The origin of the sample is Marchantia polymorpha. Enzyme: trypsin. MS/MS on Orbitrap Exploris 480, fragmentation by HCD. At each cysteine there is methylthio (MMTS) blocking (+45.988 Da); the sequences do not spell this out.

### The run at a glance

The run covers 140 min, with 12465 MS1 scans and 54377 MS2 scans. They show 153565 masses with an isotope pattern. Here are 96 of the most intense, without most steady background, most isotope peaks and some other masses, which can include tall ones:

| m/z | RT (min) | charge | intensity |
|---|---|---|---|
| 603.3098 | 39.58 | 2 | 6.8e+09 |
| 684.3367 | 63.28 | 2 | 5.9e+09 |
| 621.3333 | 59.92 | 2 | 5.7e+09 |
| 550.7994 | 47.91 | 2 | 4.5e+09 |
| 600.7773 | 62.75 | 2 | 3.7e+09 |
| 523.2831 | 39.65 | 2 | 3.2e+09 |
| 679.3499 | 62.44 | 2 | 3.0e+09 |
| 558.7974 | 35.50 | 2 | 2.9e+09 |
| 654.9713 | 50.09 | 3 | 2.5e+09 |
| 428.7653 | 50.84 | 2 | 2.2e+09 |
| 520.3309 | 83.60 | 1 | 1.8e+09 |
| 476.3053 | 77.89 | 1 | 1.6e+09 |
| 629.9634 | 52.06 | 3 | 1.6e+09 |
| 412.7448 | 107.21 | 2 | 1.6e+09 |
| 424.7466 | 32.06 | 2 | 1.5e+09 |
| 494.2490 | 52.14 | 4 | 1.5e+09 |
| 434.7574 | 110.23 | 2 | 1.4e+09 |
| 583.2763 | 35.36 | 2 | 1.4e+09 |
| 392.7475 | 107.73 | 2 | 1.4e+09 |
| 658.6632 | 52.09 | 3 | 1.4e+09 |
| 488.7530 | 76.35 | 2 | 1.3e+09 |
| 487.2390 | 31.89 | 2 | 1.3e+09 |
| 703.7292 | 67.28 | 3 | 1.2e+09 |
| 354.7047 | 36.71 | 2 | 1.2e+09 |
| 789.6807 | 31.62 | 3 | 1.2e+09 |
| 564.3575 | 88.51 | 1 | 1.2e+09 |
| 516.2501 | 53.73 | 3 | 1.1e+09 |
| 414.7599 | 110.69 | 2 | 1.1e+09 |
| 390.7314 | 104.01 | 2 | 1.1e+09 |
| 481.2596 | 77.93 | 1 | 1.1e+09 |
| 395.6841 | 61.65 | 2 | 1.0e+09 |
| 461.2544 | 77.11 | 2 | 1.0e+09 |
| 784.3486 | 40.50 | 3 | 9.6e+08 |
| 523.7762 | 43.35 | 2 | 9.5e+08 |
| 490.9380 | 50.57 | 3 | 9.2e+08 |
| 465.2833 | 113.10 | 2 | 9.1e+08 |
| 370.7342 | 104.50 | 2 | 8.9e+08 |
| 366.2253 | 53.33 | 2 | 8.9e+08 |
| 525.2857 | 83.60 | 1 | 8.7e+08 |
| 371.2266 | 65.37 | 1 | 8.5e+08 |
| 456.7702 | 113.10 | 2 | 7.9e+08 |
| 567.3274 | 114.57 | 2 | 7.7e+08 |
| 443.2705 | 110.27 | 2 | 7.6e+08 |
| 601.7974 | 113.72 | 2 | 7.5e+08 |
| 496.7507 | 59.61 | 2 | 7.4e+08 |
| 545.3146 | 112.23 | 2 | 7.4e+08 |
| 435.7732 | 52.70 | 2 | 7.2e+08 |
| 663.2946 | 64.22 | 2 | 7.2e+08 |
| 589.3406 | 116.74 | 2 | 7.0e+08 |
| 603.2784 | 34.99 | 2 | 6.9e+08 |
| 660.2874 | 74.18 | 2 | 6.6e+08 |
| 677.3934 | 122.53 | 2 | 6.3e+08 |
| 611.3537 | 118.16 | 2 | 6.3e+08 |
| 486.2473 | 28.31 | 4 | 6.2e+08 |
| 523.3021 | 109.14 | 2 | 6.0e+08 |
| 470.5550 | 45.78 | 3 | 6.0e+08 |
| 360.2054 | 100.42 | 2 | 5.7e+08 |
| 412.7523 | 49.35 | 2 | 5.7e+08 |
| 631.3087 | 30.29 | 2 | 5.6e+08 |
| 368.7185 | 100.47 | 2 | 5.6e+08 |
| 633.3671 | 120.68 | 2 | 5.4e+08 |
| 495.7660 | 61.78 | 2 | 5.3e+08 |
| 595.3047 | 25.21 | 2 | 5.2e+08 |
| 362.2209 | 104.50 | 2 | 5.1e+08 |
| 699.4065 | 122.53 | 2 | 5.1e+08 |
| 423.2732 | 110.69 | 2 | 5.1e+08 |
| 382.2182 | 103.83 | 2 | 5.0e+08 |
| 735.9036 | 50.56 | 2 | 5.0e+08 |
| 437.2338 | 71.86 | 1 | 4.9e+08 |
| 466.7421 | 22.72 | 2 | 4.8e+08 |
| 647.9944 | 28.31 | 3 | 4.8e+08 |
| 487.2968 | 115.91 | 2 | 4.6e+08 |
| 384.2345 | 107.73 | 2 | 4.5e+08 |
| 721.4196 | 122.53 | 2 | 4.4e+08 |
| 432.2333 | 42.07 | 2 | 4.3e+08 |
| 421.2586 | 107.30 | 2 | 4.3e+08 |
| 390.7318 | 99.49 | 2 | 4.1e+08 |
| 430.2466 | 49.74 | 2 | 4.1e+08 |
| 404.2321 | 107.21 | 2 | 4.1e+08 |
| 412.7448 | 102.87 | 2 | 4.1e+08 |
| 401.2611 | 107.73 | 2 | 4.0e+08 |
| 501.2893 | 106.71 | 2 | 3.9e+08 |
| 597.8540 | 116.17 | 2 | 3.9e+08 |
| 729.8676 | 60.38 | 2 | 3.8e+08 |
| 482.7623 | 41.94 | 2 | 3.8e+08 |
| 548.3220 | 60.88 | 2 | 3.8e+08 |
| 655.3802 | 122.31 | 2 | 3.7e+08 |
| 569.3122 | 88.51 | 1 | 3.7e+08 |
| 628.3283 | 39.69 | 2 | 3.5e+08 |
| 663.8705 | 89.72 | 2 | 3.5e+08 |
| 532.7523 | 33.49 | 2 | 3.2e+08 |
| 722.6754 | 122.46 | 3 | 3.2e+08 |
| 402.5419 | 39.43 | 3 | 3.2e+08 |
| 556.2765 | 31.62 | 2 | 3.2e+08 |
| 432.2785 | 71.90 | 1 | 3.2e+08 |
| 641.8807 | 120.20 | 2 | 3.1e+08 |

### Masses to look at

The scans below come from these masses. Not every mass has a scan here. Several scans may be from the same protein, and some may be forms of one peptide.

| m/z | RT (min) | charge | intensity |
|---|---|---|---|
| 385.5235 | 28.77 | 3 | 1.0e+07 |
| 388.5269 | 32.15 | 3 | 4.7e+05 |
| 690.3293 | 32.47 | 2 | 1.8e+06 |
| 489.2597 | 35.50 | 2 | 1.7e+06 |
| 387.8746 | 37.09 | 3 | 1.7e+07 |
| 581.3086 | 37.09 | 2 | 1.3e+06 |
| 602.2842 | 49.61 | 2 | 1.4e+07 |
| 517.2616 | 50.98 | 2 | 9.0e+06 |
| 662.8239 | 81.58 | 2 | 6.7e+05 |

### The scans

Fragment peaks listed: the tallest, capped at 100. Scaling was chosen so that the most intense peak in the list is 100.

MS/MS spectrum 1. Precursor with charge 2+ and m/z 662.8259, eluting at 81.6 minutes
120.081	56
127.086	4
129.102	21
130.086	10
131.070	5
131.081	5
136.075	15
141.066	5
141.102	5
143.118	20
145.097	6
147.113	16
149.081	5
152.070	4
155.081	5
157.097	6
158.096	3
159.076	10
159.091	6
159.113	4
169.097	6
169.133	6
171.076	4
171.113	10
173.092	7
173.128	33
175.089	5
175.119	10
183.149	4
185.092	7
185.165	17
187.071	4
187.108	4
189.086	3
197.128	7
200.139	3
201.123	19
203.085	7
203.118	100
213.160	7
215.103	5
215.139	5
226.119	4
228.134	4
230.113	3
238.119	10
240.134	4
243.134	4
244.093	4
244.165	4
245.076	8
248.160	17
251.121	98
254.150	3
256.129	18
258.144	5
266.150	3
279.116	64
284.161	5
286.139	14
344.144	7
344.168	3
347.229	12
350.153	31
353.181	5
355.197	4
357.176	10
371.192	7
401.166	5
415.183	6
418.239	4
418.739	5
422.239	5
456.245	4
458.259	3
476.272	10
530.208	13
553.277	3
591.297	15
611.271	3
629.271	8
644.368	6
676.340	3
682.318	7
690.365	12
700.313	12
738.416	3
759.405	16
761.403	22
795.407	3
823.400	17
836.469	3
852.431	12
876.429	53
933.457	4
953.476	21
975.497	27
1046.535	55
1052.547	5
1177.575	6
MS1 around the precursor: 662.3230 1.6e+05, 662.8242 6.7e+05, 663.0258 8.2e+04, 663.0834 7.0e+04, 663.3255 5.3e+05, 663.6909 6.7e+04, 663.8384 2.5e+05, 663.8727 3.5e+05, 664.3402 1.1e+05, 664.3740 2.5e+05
What each peak is: {"147.113": "y1", "248.160": "y2", "347.229": "y3", "476.272": "y4", "591.297": "y5", "690.365": "y6", "761.403": "y7", "876.429": "y8", "975.497": "y9", "1046.535": "y10", "1177.575": "y11", "279.116": "b2", "350.153": "b3", "129.102": "y1-H2O", "130.086": "y1-NH3", "458.259": "y4-H2O", "251.121": "a2", "143.118": "int AV-CO", "159.076": "int DA-CO", "171.113": "int AV", "173.128": "int VT-CO", "175.089": "int MA-CO", "187.071": "int DA", "187.108": "int VD-CO", "201.123": "int VT", "203.085": "int MA", "215.103": "int VD", "245.076": "int DE", "286.139": "int AVD", "344.144": "int VDE", "357.176": "int AVDA", "401.166": "int DAVD", "415.183": "int AVDE", "120.081": "imm F"}
Candidate sequences:
* FMAVDAVDEVTK (confidence 0.99)
Protein: MBD domain-containing protein (AXG93_3102s1610, A0A176W8J5)
Probable second peptide in the scan: ATTVTGLEMFQK, charge 2, m/z 663.34; its peaks: b2 173.092, y3 422.239, y4 553.277, y5 682.318, y6 795.407, y7 852.431, y8 953.476, y9 1052.547

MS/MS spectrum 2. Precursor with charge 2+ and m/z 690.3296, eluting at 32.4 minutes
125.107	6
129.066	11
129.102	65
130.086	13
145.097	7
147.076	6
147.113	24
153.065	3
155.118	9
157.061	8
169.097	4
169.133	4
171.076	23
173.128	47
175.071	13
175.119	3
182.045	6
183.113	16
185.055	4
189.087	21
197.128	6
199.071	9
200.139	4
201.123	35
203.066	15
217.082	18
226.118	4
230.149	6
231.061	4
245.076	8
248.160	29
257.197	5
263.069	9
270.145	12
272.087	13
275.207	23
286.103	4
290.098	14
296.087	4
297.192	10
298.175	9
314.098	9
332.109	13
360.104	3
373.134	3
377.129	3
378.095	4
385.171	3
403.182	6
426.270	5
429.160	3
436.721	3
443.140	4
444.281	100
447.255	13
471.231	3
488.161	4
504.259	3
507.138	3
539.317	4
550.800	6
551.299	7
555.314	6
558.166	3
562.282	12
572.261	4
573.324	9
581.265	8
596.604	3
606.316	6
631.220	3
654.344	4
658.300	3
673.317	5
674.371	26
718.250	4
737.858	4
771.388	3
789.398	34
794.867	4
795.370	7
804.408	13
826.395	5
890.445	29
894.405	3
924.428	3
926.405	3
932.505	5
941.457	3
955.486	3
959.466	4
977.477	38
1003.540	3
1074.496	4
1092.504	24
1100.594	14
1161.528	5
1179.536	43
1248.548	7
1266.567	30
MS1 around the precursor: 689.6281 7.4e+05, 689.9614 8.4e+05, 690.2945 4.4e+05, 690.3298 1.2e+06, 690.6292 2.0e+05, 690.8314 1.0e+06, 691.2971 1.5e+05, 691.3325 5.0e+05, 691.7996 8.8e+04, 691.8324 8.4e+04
What each peak is: {"147.113": "y1", "248.160": "y2", "444.281": "y4", "573.324": "y5", "674.371": "y6", "789.398": "y7", "890.445": "y8", "977.477": "y9", "1092.504": "y10", "1179.536": "y11", "1266.567": "y12", "201.123": "b2", "403.182": "b4", "129.102": "y1-H2O", "130.086": "y1-NH3", "230.149": "y2-H2O", "426.270": "y4-H2O", "555.314": "y5-H2O", "771.388": "y7-H2O", "436.721": "y8-H2O²⁺", "959.466": "y9-H2O", "1074.496": "y10-H2O", "1161.528": "y11-H2O", "581.265": "y11-H2O²⁺", "1248.548": "y12-H2O", "183.113": "b2-H2O", "270.145": "b3-H2O", "385.171": "b4-H2O", "173.128": "a2", "147.076": "int SS-CO", "157.061": "int SS-H2O", "169.133": "int PV-CO", "171.076": "int ST-H2O", "175.071": "int SS", "185.055": "int SD-H2O", "189.087": "int ST", "197.128": "int PV", "199.071": "int TD-H2O", "203.066": "int SD", "217.082": "int TD", "272.087": "int SSD-H2O", "290.098": "int SSD", "298.175": "int PVT", "377.129": "int SSDS"}
Candidate sequences:
* LSSDSTDTEPVTK (confidence 0.99)
Protein: MBD domain-containing protein (AXG93_3102s1610, A0A176W8J5)

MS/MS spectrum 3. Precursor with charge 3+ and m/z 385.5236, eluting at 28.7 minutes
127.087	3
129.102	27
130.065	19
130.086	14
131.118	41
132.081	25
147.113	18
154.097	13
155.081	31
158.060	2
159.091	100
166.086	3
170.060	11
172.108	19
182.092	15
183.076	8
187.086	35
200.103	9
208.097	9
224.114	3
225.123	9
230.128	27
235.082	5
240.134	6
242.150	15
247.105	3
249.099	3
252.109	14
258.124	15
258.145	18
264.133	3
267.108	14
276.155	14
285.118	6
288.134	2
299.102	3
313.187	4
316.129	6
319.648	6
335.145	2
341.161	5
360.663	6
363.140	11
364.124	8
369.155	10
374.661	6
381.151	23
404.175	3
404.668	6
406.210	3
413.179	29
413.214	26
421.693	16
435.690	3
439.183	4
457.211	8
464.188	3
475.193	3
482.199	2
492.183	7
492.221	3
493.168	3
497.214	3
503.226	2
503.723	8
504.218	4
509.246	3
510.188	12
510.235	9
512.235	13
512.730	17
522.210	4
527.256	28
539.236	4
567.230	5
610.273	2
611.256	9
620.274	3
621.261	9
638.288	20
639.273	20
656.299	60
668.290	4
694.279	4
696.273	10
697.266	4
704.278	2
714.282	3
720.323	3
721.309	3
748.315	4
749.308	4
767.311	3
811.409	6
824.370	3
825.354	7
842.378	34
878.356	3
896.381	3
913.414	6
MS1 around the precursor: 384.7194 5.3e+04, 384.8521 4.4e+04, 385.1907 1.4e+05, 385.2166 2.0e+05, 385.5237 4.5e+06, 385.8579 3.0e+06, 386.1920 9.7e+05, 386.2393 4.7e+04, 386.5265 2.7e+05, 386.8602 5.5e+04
What each peak is: {"147.113": "y1", "276.155": "y2", "413.214": "y3", "527.256": "y4", "264.133": "y4²⁺", "656.299": "y5", "842.378": "y6", "421.693": "y6²⁺", "913.414": "y7", "457.211": "y7²⁺", "242.150": "b2", "313.187": "b3", "129.102": "y1-H2O", "130.086": "y1-NH3", "258.145": "y2-H2O", "509.246": "y4-H2O", "510.235": "y4-NH3", "638.288": "y5-H2O", "639.273": "y5-NH3", "319.648": "y5-H2O²⁺", "824.370": "y6-H2O", "825.354": "y6-NH3", "413.179": "y6-NH3²⁺", "896.381": "y7-NH3", "512.235": "y8-H2O²⁺", "512.730": "y8-NH3²⁺", "225.123": "b2-NH3", "172.108": "int QA-CO", "200.103": "int QA", "224.114": "int NH-CO", "230.128": "int AW-CO", "249.099": "int HE-H2O", "252.109": "int NH", "258.124": "int AW", "267.108": "int HE", "288.134": "int WE-CO", "316.129": "int WE", "363.140": "int ENH-H2O", "381.151": "int ENH", "567.230": "int WENH", "159.091": "imm W"}
Candidate sequences:
* IQAWENHEK (confidence 0.99)
Protein: Remorin C-terminal domain-containing protein (MARPO_0109s0057, A0A2R6WCS5)

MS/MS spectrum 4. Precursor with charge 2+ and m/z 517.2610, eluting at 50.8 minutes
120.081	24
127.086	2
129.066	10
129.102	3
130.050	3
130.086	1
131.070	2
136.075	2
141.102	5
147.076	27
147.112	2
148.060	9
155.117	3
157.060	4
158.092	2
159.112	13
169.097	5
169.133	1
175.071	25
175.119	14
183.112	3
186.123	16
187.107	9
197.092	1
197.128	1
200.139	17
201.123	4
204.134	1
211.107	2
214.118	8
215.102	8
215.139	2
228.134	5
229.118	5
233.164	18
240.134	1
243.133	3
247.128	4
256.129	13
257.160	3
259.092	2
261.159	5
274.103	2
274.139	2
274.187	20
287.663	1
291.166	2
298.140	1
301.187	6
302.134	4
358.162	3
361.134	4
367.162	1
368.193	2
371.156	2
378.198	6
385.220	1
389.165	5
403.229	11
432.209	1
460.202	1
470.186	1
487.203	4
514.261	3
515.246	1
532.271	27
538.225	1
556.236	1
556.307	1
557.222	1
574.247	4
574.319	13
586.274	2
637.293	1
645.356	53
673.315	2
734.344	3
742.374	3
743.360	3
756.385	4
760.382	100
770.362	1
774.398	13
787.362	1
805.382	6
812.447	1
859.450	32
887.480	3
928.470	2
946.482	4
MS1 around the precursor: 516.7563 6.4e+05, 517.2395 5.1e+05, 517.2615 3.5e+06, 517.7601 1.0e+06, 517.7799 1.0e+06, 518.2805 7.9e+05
What each peak is: {"175.119": "y1", "274.187": "y2", "403.229": "y3", "532.271": "y4", "645.356": "y5", "760.382": "y6", "859.450": "y7", "946.482": "y8", "175.071": "b2", "274.139": "b3", "389.165": "b4", "158.092": "y1-NH3", "257.160": "y2-NH3", "385.220": "y3-H2O", "514.261": "y4-H2O", "515.246": "y4-NH3", "742.374": "y6-H2O", "743.360": "y6-NH3", "928.470": "y8-H2O", "157.060": "b2-H2O", "256.129": "b3-H2O", "371.156": "b4-H2O", "147.076": "a2", "159.112": "int SV-CO", "169.097": "int SV-H2O", "187.107": "int SV", "201.123": "int DL-CO", "215.102": "int VD", "215.139": "int LE-CO", "229.118": "int DL", "243.133": "int LE", "259.092": "int EE", "302.134": "int SVD", "358.162": "int DLE", "487.203": "int DLEE"}
Candidate sequences:
* SSVDLEEVR (confidence 0.99)
Protein: Remorin C-terminal domain-containing protein (MARPO_0109s0057, A0A2R6WCS5)
Probable second peptide in the scan: FLEAPVSGSK, charge 2, m/z 517.78; its peaks: y1 147.112, b2 261.159, y3 291.166, y4 378.198, y6 574.319, y8 774.398, y9 887.480

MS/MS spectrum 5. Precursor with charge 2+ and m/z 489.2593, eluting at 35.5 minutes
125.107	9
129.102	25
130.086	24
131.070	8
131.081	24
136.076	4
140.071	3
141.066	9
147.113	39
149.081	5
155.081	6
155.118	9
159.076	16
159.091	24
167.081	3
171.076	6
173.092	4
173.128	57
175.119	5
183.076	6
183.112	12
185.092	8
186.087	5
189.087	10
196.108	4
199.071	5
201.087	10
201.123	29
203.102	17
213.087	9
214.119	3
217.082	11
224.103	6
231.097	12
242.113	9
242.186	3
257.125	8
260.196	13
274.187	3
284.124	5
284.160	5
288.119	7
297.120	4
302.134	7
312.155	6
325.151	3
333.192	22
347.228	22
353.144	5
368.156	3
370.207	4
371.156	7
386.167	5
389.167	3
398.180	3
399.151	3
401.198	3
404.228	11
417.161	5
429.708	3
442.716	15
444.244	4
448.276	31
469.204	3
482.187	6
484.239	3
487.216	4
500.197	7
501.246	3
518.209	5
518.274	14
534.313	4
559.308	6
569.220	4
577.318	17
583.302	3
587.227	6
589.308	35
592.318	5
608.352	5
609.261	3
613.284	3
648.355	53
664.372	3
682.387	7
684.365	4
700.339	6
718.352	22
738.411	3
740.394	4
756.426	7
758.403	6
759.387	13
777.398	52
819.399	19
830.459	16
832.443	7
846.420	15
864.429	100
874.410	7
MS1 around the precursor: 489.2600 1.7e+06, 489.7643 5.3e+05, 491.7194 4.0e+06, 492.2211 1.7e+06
What each peak is: {"147.113": "y1", "260.196": "y2", "347.228": "y3", "448.276": "y4", "577.318": "y5", "648.355": "y6", "777.398": "y7", "864.429": "y8", "201.123": "b2", "401.198": "b4", "129.102": "y1-H2O", "130.086": "y1-NH3", "242.186": "y2-H2O", "559.308": "y5-H2O", "759.387": "y7-H2O", "846.420": "y8-H2O", "183.112": "b2-H2O", "312.155": "b3-H2O", "613.284": "b6-H2O", "173.128": "a2", "171.076": "int TS-H2O", "173.092": "int EA-CO", "183.076": "int EA-H2O", "189.087": "int TS", "199.071": "int SE-H2O", "201.087": "int EA", "203.102": "int ET-CO", "213.087": "int ET-H2O", "217.082": "int SE", "231.097": "int ET", "284.124": "int AET-H2O", "288.119": "int SEA", "302.134": "int AET", "389.167": "int AETS", "417.161": "int SEAE"}
Candidate sequences:
* LSEAETSLK (confidence 0.99)
Protein: MBD domain-containing protein (AXG93_3102s1610, A0A176W8J5)

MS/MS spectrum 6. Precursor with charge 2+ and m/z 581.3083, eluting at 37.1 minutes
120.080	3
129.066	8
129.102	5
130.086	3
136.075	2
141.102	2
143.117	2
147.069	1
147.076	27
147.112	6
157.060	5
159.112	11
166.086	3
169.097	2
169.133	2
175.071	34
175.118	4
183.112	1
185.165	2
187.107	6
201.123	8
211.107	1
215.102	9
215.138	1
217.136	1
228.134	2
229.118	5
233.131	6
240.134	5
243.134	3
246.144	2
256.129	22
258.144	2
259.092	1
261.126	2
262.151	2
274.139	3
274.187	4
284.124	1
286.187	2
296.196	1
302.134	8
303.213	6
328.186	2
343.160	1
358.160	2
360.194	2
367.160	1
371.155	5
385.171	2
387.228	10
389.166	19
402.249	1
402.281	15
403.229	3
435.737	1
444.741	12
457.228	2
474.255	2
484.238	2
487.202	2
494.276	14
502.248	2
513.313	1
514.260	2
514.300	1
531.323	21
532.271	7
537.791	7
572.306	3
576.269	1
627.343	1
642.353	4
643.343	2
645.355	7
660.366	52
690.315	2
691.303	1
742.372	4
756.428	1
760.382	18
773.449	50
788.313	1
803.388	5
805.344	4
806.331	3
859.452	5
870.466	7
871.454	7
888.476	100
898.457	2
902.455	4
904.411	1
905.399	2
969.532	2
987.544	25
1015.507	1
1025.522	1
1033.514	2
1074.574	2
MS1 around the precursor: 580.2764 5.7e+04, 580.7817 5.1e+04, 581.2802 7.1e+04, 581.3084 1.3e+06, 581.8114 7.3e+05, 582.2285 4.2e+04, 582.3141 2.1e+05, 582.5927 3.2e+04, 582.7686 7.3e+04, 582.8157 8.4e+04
Compared with scan 4, this peptide measures about 128.09 Da heavier. Shared peaks include scan 4's b2, b3 and b4. Shifted by that mass: that scan's y1 to 303.213 (y2 here), y2 to 402.281 (y3 here), y3 to 531.323 (y4 here), y4 to 660.366 (y5 here), y5 to 773.449 (y6 here).
What each peak is: {"147.112": "y1", "303.213": "y2", "402.281": "y3", "531.323": "y4", "660.366": "y5", "773.449": "y6", "387.228": "y6²⁺", "888.476": "y7", "444.741": "y7²⁺", "987.544": "y8", "494.276": "y8²⁺", "1074.574": "y9", "537.791": "y9²⁺", "175.071": "b2", "274.139": "b3", "389.166": "b4", "502.248": "b5", "1015.507": "b9", "129.102": "y1-H2O", "130.086": "y1-NH3", "286.187": "y2-NH3", "513.313": "y4-H2O", "514.300": "y4-NH3", "642.353": "y5-H2O", "643.343": "y5-NH3", "756.428": "y6-NH3", "870.466": "y7-H2O", "871.454": "y7-NH3", "435.737": "y7-H2O²⁺", "969.532": "y8-H2O", "157.060": "b2-H2O", "256.129": "b3-H2O", "371.155": "b4-H2O", "484.238": "b5-H2O", "147.076": "a2", "246.144": "a3", "474.255": "a5", "572.306": "precursor-H2O²⁺", "159.112": "int SV-CO", "169.097": "int SV-H2O", "187.107": "int SV", "201.123": "int DL-CO", "215.102": "int VD", "215.138": "int LE-CO", "229.118": "int DL", "243.134": "int LE", "259.092": "int EE", "284.124": "int SVD-H2O", "302.134": "int SVD", "328.186": "int VDL", "358.160": "int DLE", "457.228": "int VDLE", "487.202": "int DLEE", "514.260": "int EEVR"}
Candidate sequences:
* SSVDLEEVRK (confidence 0.99)
Protein: Remorin C-terminal domain-containing protein (MARPO_0109s0057, A0A2R6WCS5)

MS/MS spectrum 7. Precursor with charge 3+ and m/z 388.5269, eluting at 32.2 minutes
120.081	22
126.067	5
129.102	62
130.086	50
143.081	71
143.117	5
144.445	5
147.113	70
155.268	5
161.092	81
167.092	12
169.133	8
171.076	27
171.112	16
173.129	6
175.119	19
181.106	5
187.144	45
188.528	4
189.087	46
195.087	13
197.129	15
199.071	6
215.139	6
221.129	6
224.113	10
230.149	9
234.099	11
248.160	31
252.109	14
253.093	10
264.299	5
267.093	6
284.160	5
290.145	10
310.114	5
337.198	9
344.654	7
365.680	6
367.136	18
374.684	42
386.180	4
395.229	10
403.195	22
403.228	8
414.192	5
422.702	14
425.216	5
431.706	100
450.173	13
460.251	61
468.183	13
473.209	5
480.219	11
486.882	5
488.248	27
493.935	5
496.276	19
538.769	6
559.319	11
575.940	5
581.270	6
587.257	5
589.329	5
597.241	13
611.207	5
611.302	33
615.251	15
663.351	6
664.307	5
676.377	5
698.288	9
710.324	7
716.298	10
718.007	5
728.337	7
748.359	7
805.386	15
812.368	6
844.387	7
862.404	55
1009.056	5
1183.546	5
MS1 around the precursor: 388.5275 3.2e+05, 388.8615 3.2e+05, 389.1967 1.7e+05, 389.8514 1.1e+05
What each peak is: {"147.113": "y1", "248.160": "y2", "395.229": "y3", "496.276": "y4", "611.302": "y5", "748.359": "y6", "374.684": "y6²⁺", "805.386": "y7", "403.195": "y7²⁺", "862.404": "y8", "431.706": "y8²⁺", "488.248": "y9²⁺", "538.769": "y10²⁺", "189.087": "b2", "129.102": "y1-H2O", "130.086": "y1-NH3", "230.149": "y2-H2O", "365.680": "y6-H2O²⁺", "844.387": "y8-H2O", "422.702": "y8-H2O²⁺", "171.076": "b2-H2O", "284.160": "b3-H2O", "161.092": "a2", "143.117": "int LG-CO", "167.092": "int GH-CO", "171.112": "int LG", "187.144": "int TL-CO", "195.087": "int GH", "197.129": "int TL-H2O", "215.139": "int TL", "252.109": "int GGH", "253.093": "int HD", "310.114": "int GHD", "367.136": "int GGHD", "120.081": "imm F"}
Candidate sequences:
* STLGGHDTFTK (confidence 0.75)
* other (confidence 0.25)

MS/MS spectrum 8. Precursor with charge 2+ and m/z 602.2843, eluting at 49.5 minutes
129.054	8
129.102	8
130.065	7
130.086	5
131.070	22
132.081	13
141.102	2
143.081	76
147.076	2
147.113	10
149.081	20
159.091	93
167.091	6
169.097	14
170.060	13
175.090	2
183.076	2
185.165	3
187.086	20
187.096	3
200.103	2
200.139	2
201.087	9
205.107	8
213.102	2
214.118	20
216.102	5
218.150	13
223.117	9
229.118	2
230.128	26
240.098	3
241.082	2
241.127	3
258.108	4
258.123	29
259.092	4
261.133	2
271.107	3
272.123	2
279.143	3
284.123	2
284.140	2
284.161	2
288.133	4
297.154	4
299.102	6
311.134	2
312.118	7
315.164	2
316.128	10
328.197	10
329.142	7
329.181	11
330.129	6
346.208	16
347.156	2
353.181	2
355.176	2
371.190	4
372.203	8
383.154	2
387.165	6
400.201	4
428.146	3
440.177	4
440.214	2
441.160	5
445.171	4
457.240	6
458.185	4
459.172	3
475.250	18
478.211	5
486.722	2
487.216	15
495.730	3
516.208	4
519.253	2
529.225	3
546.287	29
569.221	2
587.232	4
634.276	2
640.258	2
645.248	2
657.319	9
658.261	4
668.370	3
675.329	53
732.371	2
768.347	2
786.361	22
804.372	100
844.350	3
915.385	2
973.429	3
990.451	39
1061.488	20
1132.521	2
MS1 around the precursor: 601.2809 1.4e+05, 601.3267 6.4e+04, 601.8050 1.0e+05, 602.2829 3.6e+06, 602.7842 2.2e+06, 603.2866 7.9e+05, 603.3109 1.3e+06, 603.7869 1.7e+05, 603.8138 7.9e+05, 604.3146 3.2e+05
What each peak is: {"147.113": "y1", "218.150": "y2", "346.208": "y3", "475.250": "y4", "546.287": "y5", "675.329": "y6", "804.372": "y7", "990.451": "y8", "495.730": "y8²⁺", "1061.488": "y9", "1132.521": "y10", "143.081": "b2", "214.118": "b3", "400.201": "b4", "129.102": "y1-H2O", "130.086": "y1-NH3", "200.139": "y2-H2O", "328.197": "y3-H2O", "329.181": "y3-NH3", "457.240": "y4-H2O", "657.319": "y6-H2O", "786.361": "y7-H2O", "973.429": "y8-NH3", "486.722": "y8-H2O²⁺", "487.216": "y8-NH3²⁺", "372.203": "a4", "183.076": "int EA-H2O", "200.103": "int QA", "201.087": "int EA", "230.128": "int AW-CO", "240.098": "int EQ-H2O", "241.082": "int EE-H2O", "258.108": "int EQ", "258.123": "int AW", "259.092": "int EE", "288.133": "int WE-CO", "312.118": "int EEA-H2O", "316.128": "int WE", "330.129": "int EEA", "387.165": "int AWE", "445.171": "int WEE", "458.185": "int EAEQ", "459.172": "int EEAE", "516.208": "int AWEE", "159.091": "imm W"}
Candidate sequences:
* AAAWEEAEQAK (confidence 0.99)
Protein: Remorin C-terminal domain-containing protein (MARPO_0109s0057, A0A2R6WCS5)

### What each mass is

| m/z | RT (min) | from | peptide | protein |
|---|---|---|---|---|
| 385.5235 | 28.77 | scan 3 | IQAWENHEK | Remorin C-terminal domain-containing protein (A0A2R6WCS5) |
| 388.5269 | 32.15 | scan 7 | STLGGHDTFTK (uncertain) | - |
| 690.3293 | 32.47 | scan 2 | LSSDSTDTEPVTK | MBD domain-containing protein (A0A176W8J5) |
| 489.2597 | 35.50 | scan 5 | LSEAETSLK | MBD domain-containing protein (A0A176W8J5) |
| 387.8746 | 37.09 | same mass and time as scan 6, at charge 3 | SSVDLEEVRK | Remorin C-terminal domain-containing protein (A0A2R6WCS5) |
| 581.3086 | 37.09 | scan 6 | SSVDLEEVRK | Remorin C-terminal domain-containing protein (A0A2R6WCS5) |
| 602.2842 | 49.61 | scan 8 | AAAWEEAEQAK | Remorin C-terminal domain-containing protein (A0A2R6WCS5) |
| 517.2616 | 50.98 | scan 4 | SSVDLEEVR | Remorin C-terminal domain-containing protein (A0A2R6WCS5) |
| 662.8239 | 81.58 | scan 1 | FMAVDAVDEVTK | MBD domain-containing protein (A0A176W8J5) |

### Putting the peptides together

- Scans 1, 2 and 5: 3 peptides of MBD domain-containing protein (AXG93_3102s1610, A0A176W8J5). These scans cover residues 96-108 and 281-301 of its 840 residues.
- Scans 3, 4, 6 and 8: 4 peptides of Remorin C-terminal domain-containing protein (MARPO_0109s0057, A0A2R6WCS5). These scans cover residues 749-758, 765-775 and 787-795 of its 873 residues.